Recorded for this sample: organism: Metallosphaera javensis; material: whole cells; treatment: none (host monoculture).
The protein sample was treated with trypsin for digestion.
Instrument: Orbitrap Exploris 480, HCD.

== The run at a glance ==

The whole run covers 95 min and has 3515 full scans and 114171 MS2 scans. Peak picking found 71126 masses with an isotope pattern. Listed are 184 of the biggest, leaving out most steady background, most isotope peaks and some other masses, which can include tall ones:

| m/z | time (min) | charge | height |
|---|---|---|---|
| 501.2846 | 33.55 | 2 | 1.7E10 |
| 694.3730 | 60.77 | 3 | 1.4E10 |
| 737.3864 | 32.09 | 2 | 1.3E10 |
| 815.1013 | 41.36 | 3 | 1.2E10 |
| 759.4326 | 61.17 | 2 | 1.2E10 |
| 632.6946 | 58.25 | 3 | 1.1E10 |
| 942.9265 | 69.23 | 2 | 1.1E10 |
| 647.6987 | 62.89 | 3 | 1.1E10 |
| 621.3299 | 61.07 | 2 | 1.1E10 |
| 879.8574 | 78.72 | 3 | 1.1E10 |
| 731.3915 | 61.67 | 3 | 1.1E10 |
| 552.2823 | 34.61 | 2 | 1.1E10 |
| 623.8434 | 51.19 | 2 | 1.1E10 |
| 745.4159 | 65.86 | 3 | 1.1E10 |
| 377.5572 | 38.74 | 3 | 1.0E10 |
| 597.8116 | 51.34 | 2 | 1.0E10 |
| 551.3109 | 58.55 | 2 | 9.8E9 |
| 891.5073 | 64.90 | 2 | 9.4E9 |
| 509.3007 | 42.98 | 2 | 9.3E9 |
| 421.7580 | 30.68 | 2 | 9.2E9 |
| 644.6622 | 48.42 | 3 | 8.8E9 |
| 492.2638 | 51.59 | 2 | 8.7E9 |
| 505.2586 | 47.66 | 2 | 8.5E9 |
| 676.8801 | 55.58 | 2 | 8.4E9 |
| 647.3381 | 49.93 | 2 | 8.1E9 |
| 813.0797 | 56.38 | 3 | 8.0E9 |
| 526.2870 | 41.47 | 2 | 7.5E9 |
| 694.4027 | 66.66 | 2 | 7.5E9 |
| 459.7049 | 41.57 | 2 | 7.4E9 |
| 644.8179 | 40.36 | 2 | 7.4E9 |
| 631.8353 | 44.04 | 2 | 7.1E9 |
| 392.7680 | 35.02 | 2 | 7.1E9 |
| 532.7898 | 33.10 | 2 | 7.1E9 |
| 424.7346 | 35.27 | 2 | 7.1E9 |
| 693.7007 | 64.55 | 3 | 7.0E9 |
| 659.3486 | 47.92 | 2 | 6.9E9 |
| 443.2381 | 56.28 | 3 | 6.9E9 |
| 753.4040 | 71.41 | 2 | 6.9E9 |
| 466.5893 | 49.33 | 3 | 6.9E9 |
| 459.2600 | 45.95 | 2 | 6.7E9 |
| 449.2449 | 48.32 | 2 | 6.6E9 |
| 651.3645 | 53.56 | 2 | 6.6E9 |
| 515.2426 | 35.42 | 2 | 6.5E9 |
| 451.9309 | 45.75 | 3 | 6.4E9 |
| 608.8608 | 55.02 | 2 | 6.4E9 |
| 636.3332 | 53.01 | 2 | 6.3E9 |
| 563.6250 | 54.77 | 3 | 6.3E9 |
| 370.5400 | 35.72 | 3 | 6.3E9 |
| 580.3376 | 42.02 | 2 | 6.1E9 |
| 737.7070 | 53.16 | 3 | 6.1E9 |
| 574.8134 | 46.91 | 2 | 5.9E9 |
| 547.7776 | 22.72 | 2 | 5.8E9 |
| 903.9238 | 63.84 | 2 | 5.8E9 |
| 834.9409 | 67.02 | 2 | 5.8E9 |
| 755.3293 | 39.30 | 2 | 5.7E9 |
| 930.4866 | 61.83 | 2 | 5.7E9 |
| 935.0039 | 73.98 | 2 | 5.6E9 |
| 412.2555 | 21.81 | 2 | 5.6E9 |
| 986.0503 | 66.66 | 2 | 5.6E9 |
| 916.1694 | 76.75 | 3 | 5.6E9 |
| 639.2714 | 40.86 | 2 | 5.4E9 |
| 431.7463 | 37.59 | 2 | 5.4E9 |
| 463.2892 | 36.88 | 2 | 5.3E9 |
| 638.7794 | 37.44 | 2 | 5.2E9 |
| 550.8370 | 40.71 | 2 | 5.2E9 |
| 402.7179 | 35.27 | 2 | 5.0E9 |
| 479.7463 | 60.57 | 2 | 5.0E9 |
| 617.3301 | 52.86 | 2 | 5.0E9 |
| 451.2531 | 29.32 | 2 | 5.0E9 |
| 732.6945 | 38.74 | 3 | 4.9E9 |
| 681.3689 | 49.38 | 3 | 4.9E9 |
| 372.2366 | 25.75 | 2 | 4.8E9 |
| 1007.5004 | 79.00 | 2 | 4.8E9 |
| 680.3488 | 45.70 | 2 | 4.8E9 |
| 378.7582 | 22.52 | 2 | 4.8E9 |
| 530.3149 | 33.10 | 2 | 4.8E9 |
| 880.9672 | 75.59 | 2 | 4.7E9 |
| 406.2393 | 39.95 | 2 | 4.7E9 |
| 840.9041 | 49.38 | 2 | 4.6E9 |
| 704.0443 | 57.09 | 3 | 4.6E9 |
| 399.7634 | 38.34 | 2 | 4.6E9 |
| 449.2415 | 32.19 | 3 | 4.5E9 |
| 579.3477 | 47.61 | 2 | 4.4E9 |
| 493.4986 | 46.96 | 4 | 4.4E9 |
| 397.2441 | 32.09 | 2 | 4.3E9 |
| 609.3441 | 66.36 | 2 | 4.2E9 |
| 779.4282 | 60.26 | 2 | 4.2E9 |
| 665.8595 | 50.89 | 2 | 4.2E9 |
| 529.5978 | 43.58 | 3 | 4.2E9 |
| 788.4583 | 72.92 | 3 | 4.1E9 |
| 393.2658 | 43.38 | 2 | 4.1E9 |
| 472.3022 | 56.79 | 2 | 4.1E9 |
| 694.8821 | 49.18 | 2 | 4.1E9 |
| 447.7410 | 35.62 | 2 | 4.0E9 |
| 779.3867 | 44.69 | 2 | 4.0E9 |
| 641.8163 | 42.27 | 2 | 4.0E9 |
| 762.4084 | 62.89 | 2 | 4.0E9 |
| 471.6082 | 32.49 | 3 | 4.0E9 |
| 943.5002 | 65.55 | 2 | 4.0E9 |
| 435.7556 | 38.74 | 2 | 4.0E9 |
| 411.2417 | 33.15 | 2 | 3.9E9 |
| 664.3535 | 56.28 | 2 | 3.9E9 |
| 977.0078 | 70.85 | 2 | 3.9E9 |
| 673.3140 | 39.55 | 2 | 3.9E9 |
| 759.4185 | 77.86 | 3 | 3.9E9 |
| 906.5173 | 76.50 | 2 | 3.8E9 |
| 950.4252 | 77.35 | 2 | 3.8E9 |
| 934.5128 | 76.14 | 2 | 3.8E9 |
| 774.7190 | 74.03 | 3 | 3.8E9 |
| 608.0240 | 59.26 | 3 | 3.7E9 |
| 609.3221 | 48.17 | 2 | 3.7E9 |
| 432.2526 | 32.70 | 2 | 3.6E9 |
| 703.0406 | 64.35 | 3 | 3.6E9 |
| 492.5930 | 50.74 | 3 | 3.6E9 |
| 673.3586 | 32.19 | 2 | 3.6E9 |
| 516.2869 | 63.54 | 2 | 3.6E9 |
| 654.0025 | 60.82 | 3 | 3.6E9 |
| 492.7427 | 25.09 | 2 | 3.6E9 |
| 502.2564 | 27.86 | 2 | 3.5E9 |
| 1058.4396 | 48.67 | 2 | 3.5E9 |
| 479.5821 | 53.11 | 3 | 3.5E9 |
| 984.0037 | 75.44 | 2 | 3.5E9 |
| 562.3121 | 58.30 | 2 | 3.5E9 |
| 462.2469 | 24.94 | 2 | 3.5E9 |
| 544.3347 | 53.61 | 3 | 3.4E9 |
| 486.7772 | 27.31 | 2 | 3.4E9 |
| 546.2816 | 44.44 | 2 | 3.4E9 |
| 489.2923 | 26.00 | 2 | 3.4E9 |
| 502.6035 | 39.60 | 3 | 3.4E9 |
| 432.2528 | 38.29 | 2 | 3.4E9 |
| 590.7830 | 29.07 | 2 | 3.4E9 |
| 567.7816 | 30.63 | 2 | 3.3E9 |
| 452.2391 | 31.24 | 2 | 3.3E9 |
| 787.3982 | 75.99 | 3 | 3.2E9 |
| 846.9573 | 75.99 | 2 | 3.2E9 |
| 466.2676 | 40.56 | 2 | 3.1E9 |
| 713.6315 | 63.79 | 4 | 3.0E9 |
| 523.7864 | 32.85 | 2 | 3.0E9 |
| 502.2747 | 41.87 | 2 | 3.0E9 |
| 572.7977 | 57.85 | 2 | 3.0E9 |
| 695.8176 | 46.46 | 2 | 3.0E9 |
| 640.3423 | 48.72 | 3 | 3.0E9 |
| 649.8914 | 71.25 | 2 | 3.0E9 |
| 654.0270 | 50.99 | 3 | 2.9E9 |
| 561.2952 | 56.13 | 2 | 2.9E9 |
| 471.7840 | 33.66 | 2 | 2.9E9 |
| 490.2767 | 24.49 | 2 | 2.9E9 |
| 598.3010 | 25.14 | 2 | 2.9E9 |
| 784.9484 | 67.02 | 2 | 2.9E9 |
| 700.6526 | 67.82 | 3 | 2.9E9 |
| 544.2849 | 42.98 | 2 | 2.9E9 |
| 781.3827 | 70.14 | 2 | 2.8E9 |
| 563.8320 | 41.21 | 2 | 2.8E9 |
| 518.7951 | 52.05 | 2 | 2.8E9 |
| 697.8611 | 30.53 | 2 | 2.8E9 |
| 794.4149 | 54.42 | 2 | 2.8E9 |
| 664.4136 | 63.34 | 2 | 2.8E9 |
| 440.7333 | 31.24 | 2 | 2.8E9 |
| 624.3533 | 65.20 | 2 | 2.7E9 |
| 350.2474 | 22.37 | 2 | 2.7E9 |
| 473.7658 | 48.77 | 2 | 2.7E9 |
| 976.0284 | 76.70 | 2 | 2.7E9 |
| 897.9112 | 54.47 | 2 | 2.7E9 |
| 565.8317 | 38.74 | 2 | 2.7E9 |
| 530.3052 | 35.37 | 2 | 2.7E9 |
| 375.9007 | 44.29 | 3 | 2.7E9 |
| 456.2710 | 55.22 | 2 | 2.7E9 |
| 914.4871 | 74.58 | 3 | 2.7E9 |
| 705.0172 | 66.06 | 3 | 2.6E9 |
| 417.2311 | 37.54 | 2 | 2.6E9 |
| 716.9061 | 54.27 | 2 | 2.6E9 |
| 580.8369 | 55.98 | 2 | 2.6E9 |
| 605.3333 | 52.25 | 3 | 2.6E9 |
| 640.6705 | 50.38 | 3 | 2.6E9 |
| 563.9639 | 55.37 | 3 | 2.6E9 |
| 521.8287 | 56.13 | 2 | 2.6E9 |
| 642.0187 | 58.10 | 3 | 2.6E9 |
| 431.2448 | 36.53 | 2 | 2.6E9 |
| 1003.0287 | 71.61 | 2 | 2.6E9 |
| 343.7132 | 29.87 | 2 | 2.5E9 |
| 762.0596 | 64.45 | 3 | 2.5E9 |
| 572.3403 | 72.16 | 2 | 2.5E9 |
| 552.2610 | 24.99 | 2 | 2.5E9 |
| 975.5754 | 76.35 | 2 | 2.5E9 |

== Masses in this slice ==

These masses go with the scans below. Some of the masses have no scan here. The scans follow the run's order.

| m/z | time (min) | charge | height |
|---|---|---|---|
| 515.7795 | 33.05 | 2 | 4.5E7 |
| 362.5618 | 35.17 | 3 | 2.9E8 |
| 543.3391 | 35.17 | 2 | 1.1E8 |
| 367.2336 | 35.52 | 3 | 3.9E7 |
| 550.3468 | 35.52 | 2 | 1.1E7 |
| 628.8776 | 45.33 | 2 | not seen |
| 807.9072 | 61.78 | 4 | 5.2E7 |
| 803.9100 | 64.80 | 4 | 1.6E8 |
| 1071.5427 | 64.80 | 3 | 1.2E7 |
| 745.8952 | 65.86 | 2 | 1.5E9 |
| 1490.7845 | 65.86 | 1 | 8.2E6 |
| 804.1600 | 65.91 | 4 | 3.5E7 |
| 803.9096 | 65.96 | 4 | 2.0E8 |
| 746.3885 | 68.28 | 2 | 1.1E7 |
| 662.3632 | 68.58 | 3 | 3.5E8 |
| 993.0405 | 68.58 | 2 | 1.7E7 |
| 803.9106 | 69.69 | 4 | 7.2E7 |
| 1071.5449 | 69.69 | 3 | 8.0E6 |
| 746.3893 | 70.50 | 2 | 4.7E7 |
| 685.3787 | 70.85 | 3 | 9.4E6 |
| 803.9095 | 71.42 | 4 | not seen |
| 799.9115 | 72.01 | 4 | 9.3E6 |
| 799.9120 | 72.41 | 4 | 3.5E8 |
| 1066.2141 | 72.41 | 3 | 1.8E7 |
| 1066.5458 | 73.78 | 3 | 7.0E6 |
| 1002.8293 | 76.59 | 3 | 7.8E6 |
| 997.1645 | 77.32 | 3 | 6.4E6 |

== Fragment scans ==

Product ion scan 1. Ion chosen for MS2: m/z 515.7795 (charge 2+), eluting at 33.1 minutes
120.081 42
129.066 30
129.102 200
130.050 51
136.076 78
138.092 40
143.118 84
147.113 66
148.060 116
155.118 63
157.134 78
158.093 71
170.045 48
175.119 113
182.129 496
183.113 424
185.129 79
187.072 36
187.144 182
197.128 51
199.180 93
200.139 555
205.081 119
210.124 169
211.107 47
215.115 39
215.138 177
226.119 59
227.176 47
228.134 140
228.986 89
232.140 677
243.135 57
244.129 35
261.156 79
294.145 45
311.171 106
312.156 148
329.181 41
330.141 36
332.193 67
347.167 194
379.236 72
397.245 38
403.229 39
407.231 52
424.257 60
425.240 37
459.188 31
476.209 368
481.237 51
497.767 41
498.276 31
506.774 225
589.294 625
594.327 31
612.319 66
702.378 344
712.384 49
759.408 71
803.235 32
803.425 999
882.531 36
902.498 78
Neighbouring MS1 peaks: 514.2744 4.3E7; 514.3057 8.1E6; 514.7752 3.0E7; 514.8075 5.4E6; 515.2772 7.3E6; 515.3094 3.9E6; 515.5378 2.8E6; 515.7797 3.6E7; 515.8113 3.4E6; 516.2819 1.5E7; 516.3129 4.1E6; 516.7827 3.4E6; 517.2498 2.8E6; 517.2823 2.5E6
Putative peptide: QVTLLEDGR (high, 99%)
Interpreted peaks: 803.425 -> y7, 232.140 -> y2, 589.294 -> y5, 200.139 -> a2, 476.209 -> y4, 702.378 -> y6, 506.774 -> precursor-18^2+, 347.167 -> y3, 187.144 -> internal TL-28, 215.138 -> internal TL, 210.124 -> b2-18, 312.156 -> b3-17, 228.134 -> b2, 175.119 -> y1, 311.171 -> b3-18, 199.180 -> internal LL-28, 902.498 -> y8, 158.093 -> y1-17, 424.257 -> b4-18, 243.135 -> internal LE, 197.128 -> internal TL-18, 211.107 -> b2-17, 227.176 -> internal LL, 329.181 -> b3, 215.115 -> y2-17, 425.240 -> b4-17, 330.141 -> y3-17, 459.188 -> y4-17

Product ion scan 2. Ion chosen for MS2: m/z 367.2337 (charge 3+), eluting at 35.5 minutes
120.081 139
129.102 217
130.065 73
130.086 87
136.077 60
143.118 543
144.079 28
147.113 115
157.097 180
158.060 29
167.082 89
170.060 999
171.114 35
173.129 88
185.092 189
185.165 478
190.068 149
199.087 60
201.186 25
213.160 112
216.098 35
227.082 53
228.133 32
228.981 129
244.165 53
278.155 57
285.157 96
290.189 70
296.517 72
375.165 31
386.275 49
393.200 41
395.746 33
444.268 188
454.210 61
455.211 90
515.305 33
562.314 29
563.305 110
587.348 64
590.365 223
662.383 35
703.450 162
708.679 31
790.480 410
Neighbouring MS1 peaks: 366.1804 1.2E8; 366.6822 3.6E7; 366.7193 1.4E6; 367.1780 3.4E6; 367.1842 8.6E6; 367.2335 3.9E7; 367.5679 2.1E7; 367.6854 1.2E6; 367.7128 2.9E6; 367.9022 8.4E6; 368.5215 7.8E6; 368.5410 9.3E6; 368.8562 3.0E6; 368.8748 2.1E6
Putative peptide: VLPSLGFK[+14.0157]PK (fairly high, 90%)
Interpreted peaks: 185.165 -> a2, 790.480 -> y7, 590.365 -> y5, 129.102 -> y1-18, 444.268 -> y8^2+, 703.450 -> y6, 120.081 -> imm. F, 147.113 -> y1, 213.160 -> b2, 130.086 -> y1-17, 296.517 -> y8^3+, 244.165 -> y2, 386.275 -> y3, 395.746 -> y7^2+

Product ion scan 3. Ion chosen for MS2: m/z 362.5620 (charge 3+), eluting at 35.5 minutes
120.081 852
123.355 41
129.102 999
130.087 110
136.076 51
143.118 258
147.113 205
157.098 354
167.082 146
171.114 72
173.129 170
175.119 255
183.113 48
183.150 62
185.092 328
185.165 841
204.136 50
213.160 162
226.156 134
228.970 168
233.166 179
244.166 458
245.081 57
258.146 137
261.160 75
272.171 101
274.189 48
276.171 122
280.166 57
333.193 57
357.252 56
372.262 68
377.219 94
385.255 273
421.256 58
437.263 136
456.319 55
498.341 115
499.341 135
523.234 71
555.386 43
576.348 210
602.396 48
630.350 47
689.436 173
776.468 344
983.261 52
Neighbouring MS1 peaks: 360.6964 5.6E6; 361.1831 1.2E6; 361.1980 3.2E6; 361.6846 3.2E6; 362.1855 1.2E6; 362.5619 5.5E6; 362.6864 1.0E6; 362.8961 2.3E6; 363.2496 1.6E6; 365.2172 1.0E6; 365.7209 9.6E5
Compared with scan 2, the neutral mass is about 14.02 Da lighter. Recurring here: that scan's b2, y1 and y2. Moved by the same mass, divided by the ion's charge: that scan's y3 to 372.262, y5 to 576.348, y6 to 689.436, y7 to 776.468, y8^2+ to 437.263.
Putative peptide: VLPSLGFKPK (high, 99%)
Interpreted peaks: 129.102 -> y1-18, 120.081 -> imm. F, 185.165 -> a2, 244.166 -> y2, 157.098 -> internal PS-28, 776.468 -> y7, 185.092 -> internal PS, 143.118 -> internal LG-28, 576.348 -> y5, 147.113 -> y1, 689.436 -> y6, 213.160 -> b2, 167.082 -> internal PS-18, 258.146 -> internal SLG, 437.263 -> y8^2+, 226.156 -> y2-18, 276.171 -> internal FK, 130.087 -> y1-17, 171.114 -> internal LG, 372.262 -> y3, 333.193 -> internal GFK, 280.166 -> y5-17^2+

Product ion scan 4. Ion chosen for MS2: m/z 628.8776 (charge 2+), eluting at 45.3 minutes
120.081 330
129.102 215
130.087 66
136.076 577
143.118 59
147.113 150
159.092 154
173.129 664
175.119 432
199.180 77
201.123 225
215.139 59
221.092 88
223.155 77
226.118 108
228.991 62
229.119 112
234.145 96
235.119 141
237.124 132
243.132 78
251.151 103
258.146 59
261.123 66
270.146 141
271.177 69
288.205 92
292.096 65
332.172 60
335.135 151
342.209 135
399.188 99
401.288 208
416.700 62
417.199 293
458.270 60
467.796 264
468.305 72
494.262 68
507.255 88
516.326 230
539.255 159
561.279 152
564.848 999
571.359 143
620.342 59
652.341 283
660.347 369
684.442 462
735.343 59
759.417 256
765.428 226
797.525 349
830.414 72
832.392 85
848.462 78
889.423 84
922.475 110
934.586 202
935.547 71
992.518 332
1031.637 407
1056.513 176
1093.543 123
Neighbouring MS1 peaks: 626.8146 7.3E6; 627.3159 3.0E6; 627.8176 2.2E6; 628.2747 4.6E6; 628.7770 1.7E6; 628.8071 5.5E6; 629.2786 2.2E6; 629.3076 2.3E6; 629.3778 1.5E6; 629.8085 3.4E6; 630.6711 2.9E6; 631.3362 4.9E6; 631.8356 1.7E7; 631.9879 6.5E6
Putative peptide: GAPPHIIIVPSR (high, 99%)
Interpreted peaks: 564.848 -> y10^2+, 684.442 -> y6, 175.119 -> y1, 1031.637 -> y9, 797.525 -> y7, 467.796 -> y8^2+, 516.326 -> y9^2+, 934.586 -> y8, 571.359 -> y5, 226.118 -> b3, 458.270 -> y4, 332.172 -> internal PPH

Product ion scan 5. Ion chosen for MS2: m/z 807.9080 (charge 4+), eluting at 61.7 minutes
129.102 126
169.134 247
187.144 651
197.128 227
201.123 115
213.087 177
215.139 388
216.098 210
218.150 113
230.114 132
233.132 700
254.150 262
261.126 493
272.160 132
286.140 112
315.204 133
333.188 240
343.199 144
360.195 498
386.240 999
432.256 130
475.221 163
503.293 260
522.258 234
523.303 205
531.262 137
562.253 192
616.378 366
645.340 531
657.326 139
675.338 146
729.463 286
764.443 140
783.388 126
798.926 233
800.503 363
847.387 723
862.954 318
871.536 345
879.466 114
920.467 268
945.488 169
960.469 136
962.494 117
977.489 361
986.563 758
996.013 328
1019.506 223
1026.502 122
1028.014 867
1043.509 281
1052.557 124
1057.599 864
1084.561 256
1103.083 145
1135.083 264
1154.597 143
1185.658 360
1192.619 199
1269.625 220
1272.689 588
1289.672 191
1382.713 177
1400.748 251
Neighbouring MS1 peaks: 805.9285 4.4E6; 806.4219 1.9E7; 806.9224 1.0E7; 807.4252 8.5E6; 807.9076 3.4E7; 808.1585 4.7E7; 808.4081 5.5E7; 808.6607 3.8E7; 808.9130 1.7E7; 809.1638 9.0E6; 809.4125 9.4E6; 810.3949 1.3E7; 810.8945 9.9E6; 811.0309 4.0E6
Putative peptide: M[+15.9949]LVDSLGDITITNDGATLLDKM[+15.9949]DLQHPAAK (high, 99%)
Interpreted peaks: 386.240 -> y4, 1028.014 -> y19^2+, 847.387 -> b8, 233.132 -> a2, 187.144 -> internal IT-28, 360.195 -> b3, 261.126 -> b2, 215.139 -> internal IT, 977.489 -> y18^2+, 996.013 -> y19-64^2+, 862.954 -> y16^2+, 1043.509 -> b10-18, 920.467 -> y17^2+, 1135.083 -> y21^2+, 1084.561 -> y20^2+, 798.926 -> y14^2+, 197.128 -> b2-64, 1019.506 -> y19-17^2+, 1269.625 -> y11, 216.098 -> internal TN, 523.303 -> y5, 562.253 -> b5, 1382.713 -> y12, 945.488 -> y18-64^2+, 475.221 -> b4, 675.338 -> b6, 1103.083 -> y21-64^2+, 343.199 -> internal GATL, 1154.597 -> y10, 764.443 -> y7, 657.326 -> b6-18, 960.469 -> b9, 230.114 -> internal GAT, 272.160 -> y3-17, 129.102 -> y1-18, 783.388 -> b8-64, 1052.557 -> y20-64^2+, 1026.502 -> y9, 201.123 -> y2-17, 879.466 -> y8, 218.150 -> y2, 286.140 -> internal LGD

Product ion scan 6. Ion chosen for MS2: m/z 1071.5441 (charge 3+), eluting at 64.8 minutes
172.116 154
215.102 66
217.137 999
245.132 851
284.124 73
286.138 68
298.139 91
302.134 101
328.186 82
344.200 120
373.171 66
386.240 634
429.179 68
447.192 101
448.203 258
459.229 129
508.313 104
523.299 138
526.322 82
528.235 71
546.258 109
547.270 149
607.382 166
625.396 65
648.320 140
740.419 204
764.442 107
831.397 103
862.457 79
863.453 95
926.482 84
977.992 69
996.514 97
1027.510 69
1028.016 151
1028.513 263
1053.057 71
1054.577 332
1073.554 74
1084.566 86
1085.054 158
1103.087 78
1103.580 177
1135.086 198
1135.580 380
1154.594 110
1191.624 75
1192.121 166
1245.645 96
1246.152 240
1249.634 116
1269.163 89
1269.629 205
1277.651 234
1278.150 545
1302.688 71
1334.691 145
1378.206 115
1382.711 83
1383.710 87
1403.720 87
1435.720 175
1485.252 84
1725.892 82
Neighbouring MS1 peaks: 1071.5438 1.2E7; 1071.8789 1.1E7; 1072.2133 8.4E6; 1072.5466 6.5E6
Against scan 5, the neutral mass is about 15.99 Da lighter. Recurring here: scan 5's y5, y7, y10, y11, y12, y19^2+, y20^2+ and y21^2+. Shifted by that mass: scan 5's b2 to 245.132, b3 to 344.200, b4 to 459.229, b5 to 546.258, b8 to 831.397.
Putative peptide: MLVDSLGDITITNDGATLLDKM[+15.9949]DLQHPAAK (high, 99%)
Interpreted peaks: 217.137 -> a2, 245.132 -> b2, 386.240 -> y4, 1278.150 -> y24^2+ iso1, 1135.580 -> y21^2+ iso1, 1028.513 -> y19^2+ iso1, 1246.152 -> y24-64^2+ iso1, 1277.651 -> y24^2+, 1269.629 -> y11, 1135.086 -> y21^2+, 1103.580 -> y21-64^2+ iso1, 1192.121 -> y22^2+ iso1, 1085.054 -> b21-18^2+, 1028.016 -> y19^2+, 523.299 -> y5, 459.229 -> b4, 344.200 -> b3, 1154.594 -> y10, 546.258 -> b5, 764.442 -> y7, 831.397 -> b8, 302.134 -> internal VDS, 1245.645 -> y24-64^2+, 1383.710 -> y12 iso1, 1084.566 -> y20^2+, 1382.711 -> y12, 328.186 -> internal LVD, 1103.087 -> y21-64^2+, 1191.624 -> y22^2+, 284.124 -> internal VDS-18, 1027.510 -> b10-18, 286.138 -> internal LGD, 215.102 -> internal VD, 373.171 -> internal DSLG

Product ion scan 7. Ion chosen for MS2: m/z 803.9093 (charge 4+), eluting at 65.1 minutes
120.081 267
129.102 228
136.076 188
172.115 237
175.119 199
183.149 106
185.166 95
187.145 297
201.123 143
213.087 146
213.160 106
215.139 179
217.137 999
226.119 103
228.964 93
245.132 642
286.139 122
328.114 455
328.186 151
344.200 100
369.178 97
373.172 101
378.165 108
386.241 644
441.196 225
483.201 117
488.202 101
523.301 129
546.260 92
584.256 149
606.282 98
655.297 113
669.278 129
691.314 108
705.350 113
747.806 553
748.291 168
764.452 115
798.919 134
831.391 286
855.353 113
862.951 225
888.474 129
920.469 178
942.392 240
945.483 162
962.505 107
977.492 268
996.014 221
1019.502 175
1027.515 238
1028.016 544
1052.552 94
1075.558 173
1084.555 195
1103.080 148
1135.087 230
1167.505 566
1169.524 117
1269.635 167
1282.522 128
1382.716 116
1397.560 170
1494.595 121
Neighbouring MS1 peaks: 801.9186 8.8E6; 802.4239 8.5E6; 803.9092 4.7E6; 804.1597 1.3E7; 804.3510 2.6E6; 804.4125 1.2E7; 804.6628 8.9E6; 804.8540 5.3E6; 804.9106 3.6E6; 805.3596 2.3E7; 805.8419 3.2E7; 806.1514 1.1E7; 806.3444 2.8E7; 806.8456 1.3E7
The same neutral mass as scan 6, at another charge and at about the same time. Recurring here: that scan's y4, y5, y7, y11, y12, y19^2+, y20^2+ and y21^2+.
Putative peptide: MLVDSLGDITITNDGATLLDKM[+15.9949]DLQHPAAK (high, 99%)
Interpreted peaks: 217.137 -> a2, 386.241 -> y4, 245.132 -> b2, 1028.016 -> y19^2+, 187.145 -> internal IT-28, 831.391 -> b8, 977.492 -> y18^2+, 1027.515 -> b10-18, 1135.087 -> y21^2+, 129.102 -> y1-18, 862.951 -> y16^2+, 996.014 -> y19-64^2+, 1084.555 -> y20^2+, 215.139 -> internal IT, 920.469 -> y17^2+, 1019.502 -> y19-17^2+, 1075.558 -> y20-18^2+, 1269.635 -> y11, 328.186 -> internal LVD, 1103.080 -> y21-64^2+, 201.123 -> y2-17, 798.919 -> y14^2+, 523.301 -> y5, 888.474 -> y17-64^2+, 286.139 -> internal LGD, 1382.716 -> y12, 764.452 -> y7, 962.505 -> y9-64, 213.160 -> internal LV, 373.172 -> internal DSLG, 344.200 -> b3, 185.166 -> internal LV-28, 1052.552 -> y20-64^2+, 546.260 -> b5

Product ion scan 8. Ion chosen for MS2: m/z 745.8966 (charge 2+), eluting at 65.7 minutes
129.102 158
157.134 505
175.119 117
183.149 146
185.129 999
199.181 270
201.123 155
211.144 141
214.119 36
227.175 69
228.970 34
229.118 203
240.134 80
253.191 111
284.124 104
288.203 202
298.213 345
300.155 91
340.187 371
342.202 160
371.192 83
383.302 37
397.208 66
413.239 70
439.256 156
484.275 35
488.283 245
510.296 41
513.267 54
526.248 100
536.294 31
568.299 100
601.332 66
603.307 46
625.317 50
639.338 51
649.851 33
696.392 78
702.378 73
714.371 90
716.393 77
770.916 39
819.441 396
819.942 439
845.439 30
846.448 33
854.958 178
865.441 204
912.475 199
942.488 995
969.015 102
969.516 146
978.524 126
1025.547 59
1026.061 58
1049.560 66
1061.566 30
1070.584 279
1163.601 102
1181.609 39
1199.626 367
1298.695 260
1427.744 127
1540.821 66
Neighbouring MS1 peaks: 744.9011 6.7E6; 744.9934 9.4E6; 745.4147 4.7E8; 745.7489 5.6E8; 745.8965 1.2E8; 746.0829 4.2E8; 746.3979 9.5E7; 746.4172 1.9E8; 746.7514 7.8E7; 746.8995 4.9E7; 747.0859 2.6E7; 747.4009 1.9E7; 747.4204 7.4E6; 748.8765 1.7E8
Putative peptide: DIVNALYTPLSER (fairly high, 90%)
Interpreted peaks: 865.441 -> y7, 229.118 -> b2, 201.123 -> a2, 978.524 -> y8, 175.119 -> y1, 1163.601 -> y10, 702.378 -> y6, 601.332 -> y5, 1049.560 -> y9, 513.267 -> b5
Another precursor seems to contribute: IALIDAPLEVEKPELDAEIR/3 at m/z 745.41, with 185.129 -> b2, 288.203 -> y2, 298.213 -> b3, 488.283 -> y4, 603.307 -> y5, 716.393 -> y6, 845.439 -> y7, 942.488 -> y8, 1070.584 -> y9, 1199.626 -> y10, 1298.695 -> y11, 1427.744 -> y12, 1540.821 -> y13

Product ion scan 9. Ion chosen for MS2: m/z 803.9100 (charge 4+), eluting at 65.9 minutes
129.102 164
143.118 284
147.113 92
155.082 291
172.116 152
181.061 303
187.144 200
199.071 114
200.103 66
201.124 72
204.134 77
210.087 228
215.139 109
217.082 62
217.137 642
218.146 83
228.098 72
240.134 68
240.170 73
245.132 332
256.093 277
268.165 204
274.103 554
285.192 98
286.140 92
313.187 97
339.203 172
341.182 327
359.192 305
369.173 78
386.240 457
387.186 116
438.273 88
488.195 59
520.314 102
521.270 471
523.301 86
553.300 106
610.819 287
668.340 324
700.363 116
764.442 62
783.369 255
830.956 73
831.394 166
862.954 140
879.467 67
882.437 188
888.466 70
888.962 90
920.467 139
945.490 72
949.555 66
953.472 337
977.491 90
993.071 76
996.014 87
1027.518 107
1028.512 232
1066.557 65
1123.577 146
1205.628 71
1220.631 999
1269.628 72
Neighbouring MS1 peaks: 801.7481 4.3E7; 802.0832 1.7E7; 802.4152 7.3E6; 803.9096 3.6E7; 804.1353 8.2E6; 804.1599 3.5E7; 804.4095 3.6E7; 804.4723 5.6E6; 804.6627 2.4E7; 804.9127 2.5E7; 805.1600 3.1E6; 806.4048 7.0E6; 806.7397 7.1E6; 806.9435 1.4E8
The same neutral mass as scan 6, in a different charge state. Recurring here: scan 6's b2, b8, y4, y5, y7 and y11.
Putative peptide: MLVDSLGDITITNDGATLLDKM[+15.9949]DLQHPAAK (fairly high, 90%)
Interpreted peaks: 217.137 -> a2, 386.240 -> y4, 245.132 -> b2, 831.394 -> b8, 129.102 -> y1-18, 862.954 -> y16^2+, 920.467 -> y17^2+, 387.186 -> internal GDIT, 1027.518 -> b10-18, 286.140 -> internal LGD, 147.113 -> y1, 888.962 -> y17-64^2+ iso1, 977.491 -> y18^2+, 523.301 -> y5, 830.956 -> y16-64^2+, 945.490 -> y18-64^2+, 201.124 -> y2-17, 1269.628 -> y11, 1205.628 -> y11-64, 888.466 -> y17-64^2+, 240.134 -> internal PAA, 879.467 -> y8, 764.442 -> y7

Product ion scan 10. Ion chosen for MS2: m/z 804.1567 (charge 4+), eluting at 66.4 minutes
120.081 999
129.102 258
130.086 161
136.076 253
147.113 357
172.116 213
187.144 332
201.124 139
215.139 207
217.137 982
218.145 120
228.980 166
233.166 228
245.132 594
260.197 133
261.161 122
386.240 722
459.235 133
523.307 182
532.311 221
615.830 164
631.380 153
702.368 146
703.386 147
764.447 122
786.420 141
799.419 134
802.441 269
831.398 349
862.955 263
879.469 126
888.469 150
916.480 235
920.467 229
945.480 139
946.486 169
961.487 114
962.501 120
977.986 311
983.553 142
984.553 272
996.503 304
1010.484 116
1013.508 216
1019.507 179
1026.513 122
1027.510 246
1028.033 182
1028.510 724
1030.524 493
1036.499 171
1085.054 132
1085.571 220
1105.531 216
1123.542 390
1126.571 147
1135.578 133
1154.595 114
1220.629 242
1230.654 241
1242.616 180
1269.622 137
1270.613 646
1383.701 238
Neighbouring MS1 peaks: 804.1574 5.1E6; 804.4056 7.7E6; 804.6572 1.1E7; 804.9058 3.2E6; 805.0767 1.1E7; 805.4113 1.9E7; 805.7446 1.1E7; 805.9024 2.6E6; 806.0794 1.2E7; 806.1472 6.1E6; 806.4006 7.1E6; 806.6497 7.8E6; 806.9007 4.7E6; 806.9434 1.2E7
Compared with scan 9, the neutral mass is about 0.99 Da heavier. Shared peaks include scan 9's y1, y4, y5, y7, y8, y11, y16^2+ and y17^2+. Moved by the same mass, divided by the ion's charge: that scan's y18^2+ to 977.986.
Putative peptide: MLVDSLGDITITN[+0.9840]DGATLLDKM[+15.9949]DLQHPAAK (fairly high, 85%)
Interpreted peaks: 217.137 -> a2, 1028.510 -> y19^2+, 386.240 -> y4, 245.132 -> b2, 147.113 -> y1, 831.398 -> b8, 187.144 -> internal IT-28, 977.986 -> y18^2+, 862.955 -> y16^2+, 129.102 -> y1-18, 1027.510 -> b10-18, 920.467 -> y17^2+, 1085.571 -> b21-18^2+, 215.139 -> internal IT, 523.307 -> y5, 1019.507 -> y19-18^2+, 130.086 -> y1-17, 888.469 -> y17-64^2+, 1126.571 -> y21-18^2+, 201.124 -> y2-17, 1269.622 -> y11, 459.235 -> b4, 1135.578 -> y21^2+, 1085.054 -> y20^2+, 879.469 -> y8, 764.447 -> y7, 1026.513 -> y9, 1154.595 -> y10

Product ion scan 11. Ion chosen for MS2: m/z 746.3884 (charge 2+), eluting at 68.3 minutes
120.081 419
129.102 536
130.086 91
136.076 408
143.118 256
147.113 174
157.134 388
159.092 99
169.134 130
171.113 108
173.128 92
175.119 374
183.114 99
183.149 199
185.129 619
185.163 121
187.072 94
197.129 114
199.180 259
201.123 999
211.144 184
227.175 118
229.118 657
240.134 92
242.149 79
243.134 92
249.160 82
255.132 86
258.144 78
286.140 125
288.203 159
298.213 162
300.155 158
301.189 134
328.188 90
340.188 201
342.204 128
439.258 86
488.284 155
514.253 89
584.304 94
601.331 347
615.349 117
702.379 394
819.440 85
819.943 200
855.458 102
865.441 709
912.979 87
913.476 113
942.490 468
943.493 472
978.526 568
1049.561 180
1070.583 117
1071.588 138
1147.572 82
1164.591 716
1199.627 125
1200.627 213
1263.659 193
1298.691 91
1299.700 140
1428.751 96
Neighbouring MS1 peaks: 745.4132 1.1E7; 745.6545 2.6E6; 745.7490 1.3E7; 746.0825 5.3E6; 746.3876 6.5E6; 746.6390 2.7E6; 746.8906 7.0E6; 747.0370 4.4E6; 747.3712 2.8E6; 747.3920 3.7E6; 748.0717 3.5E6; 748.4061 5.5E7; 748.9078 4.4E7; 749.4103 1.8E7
Against scan 8, this peptide measures about 0.98 Da heavier. Recurring here: that scan's b2, y1, y5, y6, y7, y8 and y9. Moved by the same mass: that scan's b5 to 514.253, y10 to 1164.591.
Putative peptide: DIVN[+0.9840]ALYTPLSER (high, 99%)
Interpreted peaks: 201.123 -> a2, 1164.591 -> y10, 865.441 -> y7, 229.118 -> b2, 185.129 -> internal AL, 978.526 -> y8, 136.076 -> imm. Y, 702.379 -> y6, 157.134 -> internal AL-28, 175.119 -> y1, 601.331 -> y5, 183.149 -> internal PL-28, 1263.659 -> y11, 211.144 -> internal PL, 1049.561 -> y9, 300.155 -> internal N[+0.9840]AL, 286.140 -> internal VN[+0.9840]A, 584.304 -> y5-17, 187.072 -> internal N[+0.9840]A, 328.188 -> b3, 514.253 -> b5, 1147.572 -> y10-17

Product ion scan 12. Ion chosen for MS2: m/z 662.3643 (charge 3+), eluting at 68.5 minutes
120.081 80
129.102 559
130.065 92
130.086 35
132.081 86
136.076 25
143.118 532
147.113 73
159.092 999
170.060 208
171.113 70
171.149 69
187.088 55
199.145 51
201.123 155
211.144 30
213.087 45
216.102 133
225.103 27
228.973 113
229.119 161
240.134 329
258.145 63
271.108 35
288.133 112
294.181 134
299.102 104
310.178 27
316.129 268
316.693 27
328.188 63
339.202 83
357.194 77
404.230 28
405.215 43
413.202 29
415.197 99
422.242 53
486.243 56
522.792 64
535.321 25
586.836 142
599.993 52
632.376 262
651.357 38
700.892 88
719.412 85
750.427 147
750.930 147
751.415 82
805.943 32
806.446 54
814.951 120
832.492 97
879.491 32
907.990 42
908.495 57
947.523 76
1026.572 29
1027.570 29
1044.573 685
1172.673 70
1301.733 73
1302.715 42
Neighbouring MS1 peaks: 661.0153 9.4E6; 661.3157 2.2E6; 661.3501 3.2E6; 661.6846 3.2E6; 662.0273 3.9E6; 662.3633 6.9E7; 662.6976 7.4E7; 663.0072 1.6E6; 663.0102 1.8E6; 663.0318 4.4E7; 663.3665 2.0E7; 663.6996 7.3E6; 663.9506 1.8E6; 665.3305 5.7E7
Putative peptide: unassigned

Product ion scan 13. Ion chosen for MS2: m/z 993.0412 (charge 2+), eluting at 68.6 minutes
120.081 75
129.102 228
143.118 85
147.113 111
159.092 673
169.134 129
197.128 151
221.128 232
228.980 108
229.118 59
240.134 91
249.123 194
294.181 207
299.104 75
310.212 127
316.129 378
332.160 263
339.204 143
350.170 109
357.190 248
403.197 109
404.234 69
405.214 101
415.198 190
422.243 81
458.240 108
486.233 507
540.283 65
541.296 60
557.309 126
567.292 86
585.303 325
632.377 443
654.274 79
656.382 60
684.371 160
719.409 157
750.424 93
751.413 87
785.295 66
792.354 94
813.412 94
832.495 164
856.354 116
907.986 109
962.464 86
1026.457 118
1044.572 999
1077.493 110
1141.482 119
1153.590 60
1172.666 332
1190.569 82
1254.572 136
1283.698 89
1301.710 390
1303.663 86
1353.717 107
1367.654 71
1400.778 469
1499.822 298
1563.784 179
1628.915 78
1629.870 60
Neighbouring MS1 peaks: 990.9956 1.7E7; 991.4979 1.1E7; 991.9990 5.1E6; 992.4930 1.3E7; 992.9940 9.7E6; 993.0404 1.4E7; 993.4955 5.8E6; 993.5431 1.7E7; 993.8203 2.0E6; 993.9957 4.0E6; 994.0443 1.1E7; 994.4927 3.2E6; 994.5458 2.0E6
Putative peptide: unassigned

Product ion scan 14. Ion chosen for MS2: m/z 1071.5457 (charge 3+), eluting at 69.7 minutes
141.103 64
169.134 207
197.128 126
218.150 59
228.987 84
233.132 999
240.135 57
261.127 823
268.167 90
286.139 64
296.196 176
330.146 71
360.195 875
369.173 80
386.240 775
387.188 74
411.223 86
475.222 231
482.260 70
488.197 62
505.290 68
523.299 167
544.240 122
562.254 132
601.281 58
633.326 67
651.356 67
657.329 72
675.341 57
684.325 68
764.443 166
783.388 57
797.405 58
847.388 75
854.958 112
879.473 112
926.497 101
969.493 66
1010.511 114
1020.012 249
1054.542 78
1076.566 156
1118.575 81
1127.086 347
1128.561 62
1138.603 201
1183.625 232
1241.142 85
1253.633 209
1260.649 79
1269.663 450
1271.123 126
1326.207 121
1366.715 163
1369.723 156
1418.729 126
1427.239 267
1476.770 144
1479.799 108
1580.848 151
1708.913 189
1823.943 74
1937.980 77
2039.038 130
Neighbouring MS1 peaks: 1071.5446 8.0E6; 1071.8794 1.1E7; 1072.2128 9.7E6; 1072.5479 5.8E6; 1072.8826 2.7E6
Same neutral mass as scan 9, in a different charge state, but 4 min later. A modification may sit on another residue here, which would move the fragments between the two sites. Recurring here: that scan's y4, y5, y7 and y8.
Putative peptide: M[+15.9949]LVDSLGDITITNDGATLLDKMDLQHPAAK (high, 99%)
Interpreted peaks: 233.132 -> a2, 360.195 -> b3, 261.127 -> b2, 386.240 -> y4, 1269.663 -> y24^2+, 1127.086 -> y21^2+, 1427.239 -> y27^2+, 1020.012 -> y19^2+, 1183.625 -> y22^2+, 475.222 -> b4, 1253.633 -> y11, 1138.603 -> y10, 1708.913 -> y16, 296.196 -> b3-64, 523.299 -> y5, 764.443 -> y7, 1366.715 -> y12, 1076.566 -> y20^2+, 1369.723 -> y26^2+, 1580.848 -> y14, 1476.770 -> y28^2+, 562.254 -> b5, 2039.038 -> y19, 197.128 -> b2-64, 544.240 -> b5-18, 1326.207 -> y25^2+, 1010.511 -> y9, 854.958 -> y16^2+, 879.473 -> y8, 1479.799 -> y13, 411.223 -> b4-64, 1241.142 -> y23^2+, 1118.575 -> y21-17^2+, 1260.649 -> y24-18^2+, 1937.980 -> y18, 847.388 -> b8, 1823.943 -> y17, 387.188 -> internal GDIT, 657.329 -> b6-18, 651.356 -> y6, 969.493 -> y18^2+, 286.139 -> internal LGD, 218.150 -> y2, 675.341 -> b6, 783.388 -> b8-64, 240.135 -> internal PAA

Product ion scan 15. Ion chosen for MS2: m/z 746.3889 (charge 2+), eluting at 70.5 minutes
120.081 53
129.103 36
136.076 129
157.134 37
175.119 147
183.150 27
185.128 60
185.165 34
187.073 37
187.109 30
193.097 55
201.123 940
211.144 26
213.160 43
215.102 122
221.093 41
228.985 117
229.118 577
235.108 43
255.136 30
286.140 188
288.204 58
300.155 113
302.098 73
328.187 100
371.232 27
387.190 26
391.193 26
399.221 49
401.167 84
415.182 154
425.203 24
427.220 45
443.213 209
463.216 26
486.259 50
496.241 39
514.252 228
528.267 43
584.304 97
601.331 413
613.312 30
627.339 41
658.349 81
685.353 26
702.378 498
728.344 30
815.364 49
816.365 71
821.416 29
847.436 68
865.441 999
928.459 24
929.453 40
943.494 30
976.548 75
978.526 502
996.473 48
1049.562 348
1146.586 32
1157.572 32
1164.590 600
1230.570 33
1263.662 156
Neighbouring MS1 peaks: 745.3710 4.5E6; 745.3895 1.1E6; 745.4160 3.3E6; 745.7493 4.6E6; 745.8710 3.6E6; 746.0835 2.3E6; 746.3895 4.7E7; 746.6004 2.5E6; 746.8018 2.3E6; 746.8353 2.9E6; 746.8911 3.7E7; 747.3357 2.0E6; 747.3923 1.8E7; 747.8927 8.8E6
Same precursor as scan 11, but 2 min later. Shared peaks include scan 11's y1, y5, y6, y7, y8, y9, y10 and y11.
Putative peptide: DIVN[+0.9840]ALYTPLSER (high, 99%)
Interpreted peaks: 865.441 -> y7, 201.123 -> a2, 1164.590 -> y10, 229.118 -> b2, 978.526 -> y8, 702.378 -> y6, 601.331 -> y5, 1049.562 -> y9, 514.252 -> b5, 443.213 -> b4, 286.140 -> internal VN[+0.9840]A, 1263.662 -> y11, 175.119 -> y1, 136.076 -> imm. Y, 215.102 -> internal VN[+0.9840], 300.155 -> internal N[+0.9840]AL, 328.187 -> b3, 584.304 -> y5-17, 847.436 -> y7-18, 185.128 -> internal AL, 486.259 -> a5, 399.221 -> internal IVN[+0.9840]A, 427.220 -> internal PLSE, 213.160 -> internal IV, 627.339 -> b6, 496.241 -> b5-18, 157.134 -> internal AL-28, 187.073 -> internal N[+0.9840]A, 185.165 -> internal IV-28, 1146.586 -> y10-18, 187.109 -> internal VN[+0.9840]-28, 183.150 -> internal PL-28, 211.144 -> internal PL, 463.216 -> internal N[+0.9840]ALY, 391.193 -> y3, 685.353 -> y6-17, 425.203 -> b4-18

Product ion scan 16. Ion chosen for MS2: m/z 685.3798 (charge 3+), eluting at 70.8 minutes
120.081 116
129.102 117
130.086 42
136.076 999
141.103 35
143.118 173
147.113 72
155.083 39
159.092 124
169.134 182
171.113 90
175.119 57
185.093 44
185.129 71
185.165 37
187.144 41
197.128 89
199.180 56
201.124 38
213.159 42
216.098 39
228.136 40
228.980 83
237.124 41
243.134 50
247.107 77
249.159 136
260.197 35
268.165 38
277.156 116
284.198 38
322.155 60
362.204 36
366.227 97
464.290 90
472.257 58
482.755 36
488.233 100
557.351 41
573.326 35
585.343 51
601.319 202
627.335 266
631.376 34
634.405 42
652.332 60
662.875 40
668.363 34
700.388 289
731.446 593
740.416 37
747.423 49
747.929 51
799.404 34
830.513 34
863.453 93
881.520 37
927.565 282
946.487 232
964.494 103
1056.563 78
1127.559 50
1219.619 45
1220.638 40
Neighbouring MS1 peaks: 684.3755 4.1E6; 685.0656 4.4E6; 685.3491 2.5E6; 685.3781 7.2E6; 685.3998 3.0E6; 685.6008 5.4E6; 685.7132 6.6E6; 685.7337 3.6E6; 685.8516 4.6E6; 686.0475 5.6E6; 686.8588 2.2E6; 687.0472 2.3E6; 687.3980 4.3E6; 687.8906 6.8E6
Putative peptide: DKTEIIYTYPVPGIFGIK (high, 99%)
Interpreted peaks: 136.076 -> imm. Y, 731.446 -> y7, 700.388 -> b6, 927.565 -> y9, 946.487 -> b8-18, 169.134 -> internal PV-28, 249.159 -> internal IY-28, 129.102 -> y1-18, 277.156 -> internal IY, 120.081 -> imm. F, 964.494 -> b8, 366.227 -> y7^2+, 863.453 -> b7, 464.290 -> y4, 197.128 -> internal PV, 147.113 -> y1, 472.257 -> internal PGIFG, 585.343 -> internal PGIFGI, 243.134 -> internal EI, 1127.559 -> b9, 130.086 -> y1-17, 155.083 -> internal PG, 268.165 -> internal PGI, 482.755 -> b8^2+, 260.197 -> y2, 830.513 -> y8
Another precursor seems to contribute: GIVSQYDGANLTIWYSTQIPHFAR/4 at m/z 685.10, with 171.113 -> b2, 175.119 -> y1, 627.335 -> y5, 740.416 -> y6, 1056.563 -> y9, 1219.619 -> y10

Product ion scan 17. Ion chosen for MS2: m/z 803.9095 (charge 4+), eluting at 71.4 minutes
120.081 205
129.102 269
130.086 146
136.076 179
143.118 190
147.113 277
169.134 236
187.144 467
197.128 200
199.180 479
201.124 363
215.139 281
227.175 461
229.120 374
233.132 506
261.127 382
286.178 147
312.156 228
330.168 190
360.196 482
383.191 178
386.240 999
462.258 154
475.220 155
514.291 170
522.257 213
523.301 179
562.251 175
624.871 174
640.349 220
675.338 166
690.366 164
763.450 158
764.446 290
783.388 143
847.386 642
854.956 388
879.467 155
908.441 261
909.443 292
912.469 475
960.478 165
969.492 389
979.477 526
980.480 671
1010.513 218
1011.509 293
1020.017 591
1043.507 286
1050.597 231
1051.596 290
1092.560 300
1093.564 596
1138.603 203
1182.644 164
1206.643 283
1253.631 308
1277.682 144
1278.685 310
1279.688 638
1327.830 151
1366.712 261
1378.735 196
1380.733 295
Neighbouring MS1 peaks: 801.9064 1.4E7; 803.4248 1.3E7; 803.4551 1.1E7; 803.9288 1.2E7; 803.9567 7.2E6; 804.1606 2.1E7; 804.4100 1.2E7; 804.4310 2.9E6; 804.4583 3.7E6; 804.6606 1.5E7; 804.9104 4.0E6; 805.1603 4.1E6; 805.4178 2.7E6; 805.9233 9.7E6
The same precursor as scan 7, but 6 min later. A modification may sit on another residue here, which would move the fragments between the two sites. Recurring here: that scan's y4, y5 and y7.
Putative peptide: M[+15.9949]LVDSLGDITITNDGATLLDKMDLQHPAAK (high, 99%)
Interpreted peaks: 386.240 -> y4, 847.386 -> b8, 1020.017 -> y19^2+, 233.132 -> a2, 360.196 -> b3, 199.180 -> internal LL-28, 912.469 -> y17^2+, 187.144 -> internal IT-28, 227.175 -> internal LL, 969.492 -> y18^2+, 854.956 -> y16^2+, 261.127 -> b2, 201.124 -> y2-17, 1253.631 -> y11, 1011.509 -> y19-17^2+, 764.446 -> y7, 1043.507 -> b10-18, 215.139 -> internal IT, 147.113 -> y1, 129.102 -> y1-18, 1366.712 -> y12, 1010.513 -> y9, 1138.603 -> y10, 197.128 -> b2-64, 523.301 -> y5, 562.251 -> b5, 675.338 -> b6, 960.478 -> b9, 475.220 -> b4, 879.467 -> y8, 286.178 -> internal ATL, 130.086 -> y1-17, 783.388 -> b8-64
Another precursor seems to contribute: VETALIASMVESVEK/2 at m/z 803.42, with 229.120 -> b2, 330.168 -> b3, 462.258 -> y4, 514.291 -> b5, 690.366 -> y6, 908.441 -> y8, 979.477 -> y9, 1092.560 -> y10

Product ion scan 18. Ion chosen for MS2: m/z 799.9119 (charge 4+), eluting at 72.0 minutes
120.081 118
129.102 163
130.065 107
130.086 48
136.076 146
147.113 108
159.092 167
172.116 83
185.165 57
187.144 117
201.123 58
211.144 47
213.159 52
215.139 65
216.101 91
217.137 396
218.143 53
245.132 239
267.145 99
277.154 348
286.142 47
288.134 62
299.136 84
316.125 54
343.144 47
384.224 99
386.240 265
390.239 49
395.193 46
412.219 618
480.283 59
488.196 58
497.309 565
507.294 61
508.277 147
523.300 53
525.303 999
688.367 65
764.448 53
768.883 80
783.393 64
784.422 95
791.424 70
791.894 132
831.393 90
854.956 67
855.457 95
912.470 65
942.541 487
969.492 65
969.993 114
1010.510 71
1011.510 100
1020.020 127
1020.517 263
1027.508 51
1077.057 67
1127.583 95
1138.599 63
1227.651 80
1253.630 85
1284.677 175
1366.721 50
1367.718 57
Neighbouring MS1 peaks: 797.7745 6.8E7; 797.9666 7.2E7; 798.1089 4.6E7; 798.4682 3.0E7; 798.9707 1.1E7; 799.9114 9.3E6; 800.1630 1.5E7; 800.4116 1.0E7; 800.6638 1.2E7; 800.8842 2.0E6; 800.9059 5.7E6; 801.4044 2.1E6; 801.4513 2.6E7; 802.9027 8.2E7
Against scan 7, the neutral mass is about 15.99 Da lighter. Shared peaks include scan 7's b2, b8, y4, y5 and y7. Moved by the same mass, divided by the ion's charge: scan 7's y11 to 1253.630, y12 to 1366.721, y16^2+ to 854.956, y17^2+ to 912.470, y18^2+ to 969.492.
Putative peptide: MLVDSLGDITITNDGATLLDKMDLQHPAAK (fairly high, 90%)
Interpreted peaks: 217.137 -> a2, 386.240 -> y4, 1020.517 -> y19^2+ iso1, 245.132 -> b2, 129.102 -> y1-18, 1020.020 -> y19^2+, 969.993 -> y18^2+ iso1, 147.113 -> y1, 1011.510 -> y19-17^2+, 855.457 -> y16^2+ iso1, 831.393 -> b8, 1253.630 -> y11, 1010.510 -> y9, 854.956 -> y16^2+, 969.492 -> y18^2+, 912.470 -> y17^2+, 1138.599 -> y10, 201.123 -> y2-17, 1367.718 -> y12 iso1, 764.448 -> y7, 523.300 -> y5, 218.143 -> a2 iso1, 1027.508 -> b10-18, 1366.721 -> y12, 130.086 -> y1-17, 286.142 -> internal LGD

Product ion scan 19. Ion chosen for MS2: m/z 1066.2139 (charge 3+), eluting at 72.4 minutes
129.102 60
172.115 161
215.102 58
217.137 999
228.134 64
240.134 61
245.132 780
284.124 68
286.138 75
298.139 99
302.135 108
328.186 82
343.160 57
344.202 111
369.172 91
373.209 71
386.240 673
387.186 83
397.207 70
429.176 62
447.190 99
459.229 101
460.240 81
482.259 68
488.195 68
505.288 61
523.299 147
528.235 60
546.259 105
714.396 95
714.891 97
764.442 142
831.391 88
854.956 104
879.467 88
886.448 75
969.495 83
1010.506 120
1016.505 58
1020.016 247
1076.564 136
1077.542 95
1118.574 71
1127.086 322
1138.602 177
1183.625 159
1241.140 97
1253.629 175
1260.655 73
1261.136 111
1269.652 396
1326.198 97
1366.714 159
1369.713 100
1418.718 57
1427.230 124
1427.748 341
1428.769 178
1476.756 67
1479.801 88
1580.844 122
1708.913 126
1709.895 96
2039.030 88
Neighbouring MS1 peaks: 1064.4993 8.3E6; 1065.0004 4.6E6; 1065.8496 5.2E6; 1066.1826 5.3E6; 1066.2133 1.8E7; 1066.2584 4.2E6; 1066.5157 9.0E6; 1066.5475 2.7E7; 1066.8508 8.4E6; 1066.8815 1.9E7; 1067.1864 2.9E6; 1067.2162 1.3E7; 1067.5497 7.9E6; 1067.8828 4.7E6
Same neutral mass as scan 18, at another charge and at about the same time. Shared peaks include scan 18's y7, y9, y10, y11, y12, y16^2+, y18^2+ and y19^2+.
Putative peptide: MLVDSLGDITITNDGATLLDKMDLQHPAAK (high, 99%)
Interpreted peaks: 217.137 -> a2, 245.132 -> b2, 386.240 -> y4, 1269.652 -> y24^2+, 1127.086 -> y21^2+, 1020.016 -> y19^2+, 1138.602 -> y10, 1253.629 -> y11, 1183.625 -> y22^2+, 1366.714 -> y12, 523.299 -> y5, 764.442 -> y7, 1076.564 -> y20^2+, 1708.913 -> y16, 1427.230 -> y27^2+, 1580.844 -> y14, 1010.506 -> y9, 1261.136 -> y24-17^2+, 344.202 -> b3, 302.135 -> internal VDS, 546.259 -> b5, 854.956 -> y16^2+, 459.229 -> b4, 1369.713 -> y26^2+, 1241.140 -> y23^2+, 1326.198 -> y25^2+, 879.467 -> y8, 2039.030 -> y19, 831.391 -> b8, 1479.801 -> y13, 969.495 -> y18^2+, 387.186 -> internal GDIT, 328.186 -> internal LVD, 286.138 -> internal LGD, 1260.655 -> y24-18^2+, 1118.574 -> y21-17^2+, 284.124 -> internal VDS-18, 1476.756 -> y28^2+, 240.134 -> internal PAA, 129.102 -> y1-18, 215.102 -> internal VD, 1418.718 -> y27-17^2+

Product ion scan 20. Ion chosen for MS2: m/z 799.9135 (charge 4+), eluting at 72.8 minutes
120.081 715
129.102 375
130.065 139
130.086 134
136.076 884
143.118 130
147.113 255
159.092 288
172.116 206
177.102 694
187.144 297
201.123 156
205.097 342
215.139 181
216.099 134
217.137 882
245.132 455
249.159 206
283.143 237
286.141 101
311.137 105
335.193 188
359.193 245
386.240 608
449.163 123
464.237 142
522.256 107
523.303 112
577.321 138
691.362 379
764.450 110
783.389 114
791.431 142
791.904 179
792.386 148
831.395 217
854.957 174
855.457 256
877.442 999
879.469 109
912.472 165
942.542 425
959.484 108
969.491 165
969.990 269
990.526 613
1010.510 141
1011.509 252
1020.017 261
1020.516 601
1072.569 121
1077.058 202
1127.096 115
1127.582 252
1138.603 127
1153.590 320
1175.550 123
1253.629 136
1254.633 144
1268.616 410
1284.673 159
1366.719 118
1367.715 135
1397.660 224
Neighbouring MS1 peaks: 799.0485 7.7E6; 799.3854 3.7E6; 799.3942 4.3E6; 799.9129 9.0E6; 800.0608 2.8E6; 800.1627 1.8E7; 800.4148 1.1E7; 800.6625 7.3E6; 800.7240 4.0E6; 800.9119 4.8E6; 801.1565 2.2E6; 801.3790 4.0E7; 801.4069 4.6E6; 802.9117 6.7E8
Same neutral mass as scan 19, in a different charge state and at about the same time. Shared peaks include that scan's y9, y10, y11, y12, y16^2+, y18^2+, y19^2+ and y21^2+.
Putative peptide: MLVDSLGDITITNDGATLLDKMDLQHPAAK (high, 99%)
Interpreted peaks: 217.137 -> a2, 386.240 -> y4, 1020.516 -> y19^2+ iso1, 245.132 -> b2, 129.102 -> y1-18, 969.990 -> y18^2+ iso1, 1020.017 -> y19^2+, 855.457 -> y16^2+ iso1, 147.113 -> y1, 1011.509 -> y19-17^2+, 831.395 -> b8, 854.957 -> y16^2+, 912.472 -> y17^2+, 969.491 -> y18^2+, 201.123 -> y2-17, 1254.633 -> y11 iso1, 1010.510 -> y9, 1253.629 -> y11, 1367.715 -> y12 iso1, 130.086 -> y1-17, 1138.603 -> y10, 1366.719 -> y12, 1127.096 -> y21^2+, 523.303 -> y5, 764.450 -> y7, 879.469 -> y8, 286.141 -> internal LGD

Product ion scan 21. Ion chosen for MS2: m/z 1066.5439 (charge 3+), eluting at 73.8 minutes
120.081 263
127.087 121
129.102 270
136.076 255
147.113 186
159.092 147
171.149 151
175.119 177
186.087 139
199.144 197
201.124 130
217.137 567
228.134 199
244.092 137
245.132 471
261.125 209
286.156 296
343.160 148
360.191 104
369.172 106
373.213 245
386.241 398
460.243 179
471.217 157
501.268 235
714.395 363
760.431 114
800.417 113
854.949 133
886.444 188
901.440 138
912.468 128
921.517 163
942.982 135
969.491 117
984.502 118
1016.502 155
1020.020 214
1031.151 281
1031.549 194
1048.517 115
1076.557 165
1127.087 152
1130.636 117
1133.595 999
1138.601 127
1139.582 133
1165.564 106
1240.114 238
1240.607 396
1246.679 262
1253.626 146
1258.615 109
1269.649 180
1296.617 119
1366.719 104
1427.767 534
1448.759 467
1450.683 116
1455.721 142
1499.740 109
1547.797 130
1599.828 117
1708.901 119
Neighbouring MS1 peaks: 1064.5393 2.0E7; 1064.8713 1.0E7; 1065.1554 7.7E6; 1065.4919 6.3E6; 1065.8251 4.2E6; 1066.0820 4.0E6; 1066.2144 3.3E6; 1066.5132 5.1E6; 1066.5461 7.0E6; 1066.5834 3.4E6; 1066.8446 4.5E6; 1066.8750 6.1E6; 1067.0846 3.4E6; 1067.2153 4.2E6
Putative peptide: MLVDSLGDITITNDGATLLDKMDLQHPAAK as its M+1 isotope (fairly high, 90%)
Interpreted peaks: 217.137 -> a2, 245.132 -> b2, 386.241 -> y4, 129.102 -> y1-18, 1020.020 -> y19^2+, 147.113 -> y1, 1269.649 -> y24^2+, 1076.557 -> y20^2+, 1127.087 -> y21^2+, 1253.626 -> y11, 244.092 -> internal DGA, 854.949 -> y16^2+, 201.124 -> y2-17, 912.468 -> y17^2+, 1138.601 -> y10, 1708.901 -> y16, 969.491 -> y18^2+, 1366.719 -> y12

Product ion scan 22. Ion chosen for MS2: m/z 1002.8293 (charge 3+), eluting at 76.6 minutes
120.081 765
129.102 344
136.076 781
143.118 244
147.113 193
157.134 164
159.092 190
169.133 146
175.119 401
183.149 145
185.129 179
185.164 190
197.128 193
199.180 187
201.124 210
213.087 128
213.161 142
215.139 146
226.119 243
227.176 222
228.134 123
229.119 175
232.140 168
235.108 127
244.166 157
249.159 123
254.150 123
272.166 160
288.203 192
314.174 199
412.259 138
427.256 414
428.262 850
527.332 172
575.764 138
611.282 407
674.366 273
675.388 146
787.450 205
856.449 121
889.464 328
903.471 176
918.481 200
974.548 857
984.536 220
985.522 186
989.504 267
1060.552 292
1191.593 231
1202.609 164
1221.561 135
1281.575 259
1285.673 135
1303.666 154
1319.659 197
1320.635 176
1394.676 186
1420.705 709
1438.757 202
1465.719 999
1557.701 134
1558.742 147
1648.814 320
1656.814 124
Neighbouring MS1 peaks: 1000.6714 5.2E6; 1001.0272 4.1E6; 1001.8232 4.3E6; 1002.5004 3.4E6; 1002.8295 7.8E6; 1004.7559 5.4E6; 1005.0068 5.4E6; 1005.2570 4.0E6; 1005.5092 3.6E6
Putative peptide: DFLNDRVEYEIYVFGEQTM[+15.9949]IVPVGR as its M+1 isotope (fairly high, 85%)
Interpreted peaks: 428.262 -> y4, 136.076 -> imm. Y, 120.081 -> imm. F, 175.119 -> y1, 1281.575 -> b10, 787.450 -> y7, 918.481 -> y16-18^2+, 1394.676 -> b11, 527.332 -> y5, 232.140 -> y2, 1202.609 -> y11, 1557.701 -> b12, 235.108 -> a2, 1656.814 -> b13, 254.150 -> internal PVG

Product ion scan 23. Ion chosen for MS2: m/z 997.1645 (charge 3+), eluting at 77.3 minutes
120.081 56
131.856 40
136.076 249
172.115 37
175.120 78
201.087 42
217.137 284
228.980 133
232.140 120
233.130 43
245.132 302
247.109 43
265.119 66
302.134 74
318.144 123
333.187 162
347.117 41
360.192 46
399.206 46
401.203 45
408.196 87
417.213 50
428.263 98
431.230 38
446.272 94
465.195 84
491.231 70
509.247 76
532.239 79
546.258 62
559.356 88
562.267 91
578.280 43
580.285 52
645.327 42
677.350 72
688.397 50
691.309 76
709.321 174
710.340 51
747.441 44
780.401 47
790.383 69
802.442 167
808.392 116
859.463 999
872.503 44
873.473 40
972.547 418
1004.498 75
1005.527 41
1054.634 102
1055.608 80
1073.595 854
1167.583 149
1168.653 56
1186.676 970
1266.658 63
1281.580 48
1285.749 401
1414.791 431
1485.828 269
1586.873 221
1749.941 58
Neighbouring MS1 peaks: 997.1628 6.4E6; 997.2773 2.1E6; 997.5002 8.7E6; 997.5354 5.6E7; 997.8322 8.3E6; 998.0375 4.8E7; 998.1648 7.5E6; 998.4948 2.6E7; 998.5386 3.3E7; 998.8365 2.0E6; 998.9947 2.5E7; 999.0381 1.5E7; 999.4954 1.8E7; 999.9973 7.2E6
Putative peptide: DFLNDRVEYEIYVFGEQTMIVPVGR (low, 60%)
Interpreted peaks: 136.076 -> imm. Y, 232.140 -> y2, 428.263 -> y4, 175.120 -> y1, 120.081 -> imm. F, 1281.580 -> b10, 872.503 -> y8

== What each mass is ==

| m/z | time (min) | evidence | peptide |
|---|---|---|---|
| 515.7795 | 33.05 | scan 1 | QVTLLEDGR |
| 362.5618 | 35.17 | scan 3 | VLPSLGFKPK |
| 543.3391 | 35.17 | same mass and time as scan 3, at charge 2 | VLPSLGFKPK |
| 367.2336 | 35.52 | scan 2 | VLPSLGFK[+14.0157]PK |
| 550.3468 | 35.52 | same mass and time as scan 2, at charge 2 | VLPSLGFK[+14.0157]PK |
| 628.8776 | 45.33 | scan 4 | GAPPHIIIVPSR |
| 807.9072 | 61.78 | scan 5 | M[+15.9949]LVDSLGDITITNDGATLLDKM[+15.9949]DLQHPAAK |
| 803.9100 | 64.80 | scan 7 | MLVDSLGDITITNDGATLLDKM[+15.9949]DLQHPAAK |
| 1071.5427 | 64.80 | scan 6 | MLVDSLGDITITNDGATLLDKM[+15.9949]DLQHPAAK |
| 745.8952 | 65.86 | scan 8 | DIVNALYTPLSER |
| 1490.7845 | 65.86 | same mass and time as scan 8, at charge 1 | DIVNALYTPLSER |
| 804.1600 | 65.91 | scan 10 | MLVDSLGDITITN[+0.9840]DGATLLDKM[+15.9949]DLQHPAAK |
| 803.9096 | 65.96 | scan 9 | MLVDSLGDITITNDGATLLDKM[+15.9949]DLQHPAAK |
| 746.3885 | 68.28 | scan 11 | DIVN[+0.9840]ALYTPLSER |
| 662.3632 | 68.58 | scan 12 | unknown |
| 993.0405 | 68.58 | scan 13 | unknown |
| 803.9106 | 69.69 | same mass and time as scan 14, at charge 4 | M[+15.9949]LVDSLGDITITNDGATLLDKMDLQHPAAK |
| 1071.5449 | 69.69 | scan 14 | M[+15.9949]LVDSLGDITITNDGATLLDKMDLQHPAAK |
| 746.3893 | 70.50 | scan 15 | DIVN[+0.9840]ALYTPLSER |
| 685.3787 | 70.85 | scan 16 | DKTEIIYTYPVPGIFGIK |
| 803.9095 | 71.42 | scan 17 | M[+15.9949]LVDSLGDITITNDGATLLDKMDLQHPAAK |
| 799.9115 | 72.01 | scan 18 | MLVDSLGDITITNDGATLLDKMDLQHPAAK |
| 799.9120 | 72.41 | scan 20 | MLVDSLGDITITNDGATLLDKMDLQHPAAK |
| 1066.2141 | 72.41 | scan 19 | MLVDSLGDITITNDGATLLDKMDLQHPAAK |
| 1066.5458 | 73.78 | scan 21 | MLVDSLGDITITNDGATLLDKMDLQHPAAK as its M+1 isotope |
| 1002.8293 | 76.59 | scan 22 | DFLNDRVEYEIYVFGEQTM[+15.9949]IVPVGR as its M+1 isotope |
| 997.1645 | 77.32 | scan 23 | DFLNDRVEYEIYVFGEQTMIVPVGR (uncertain) |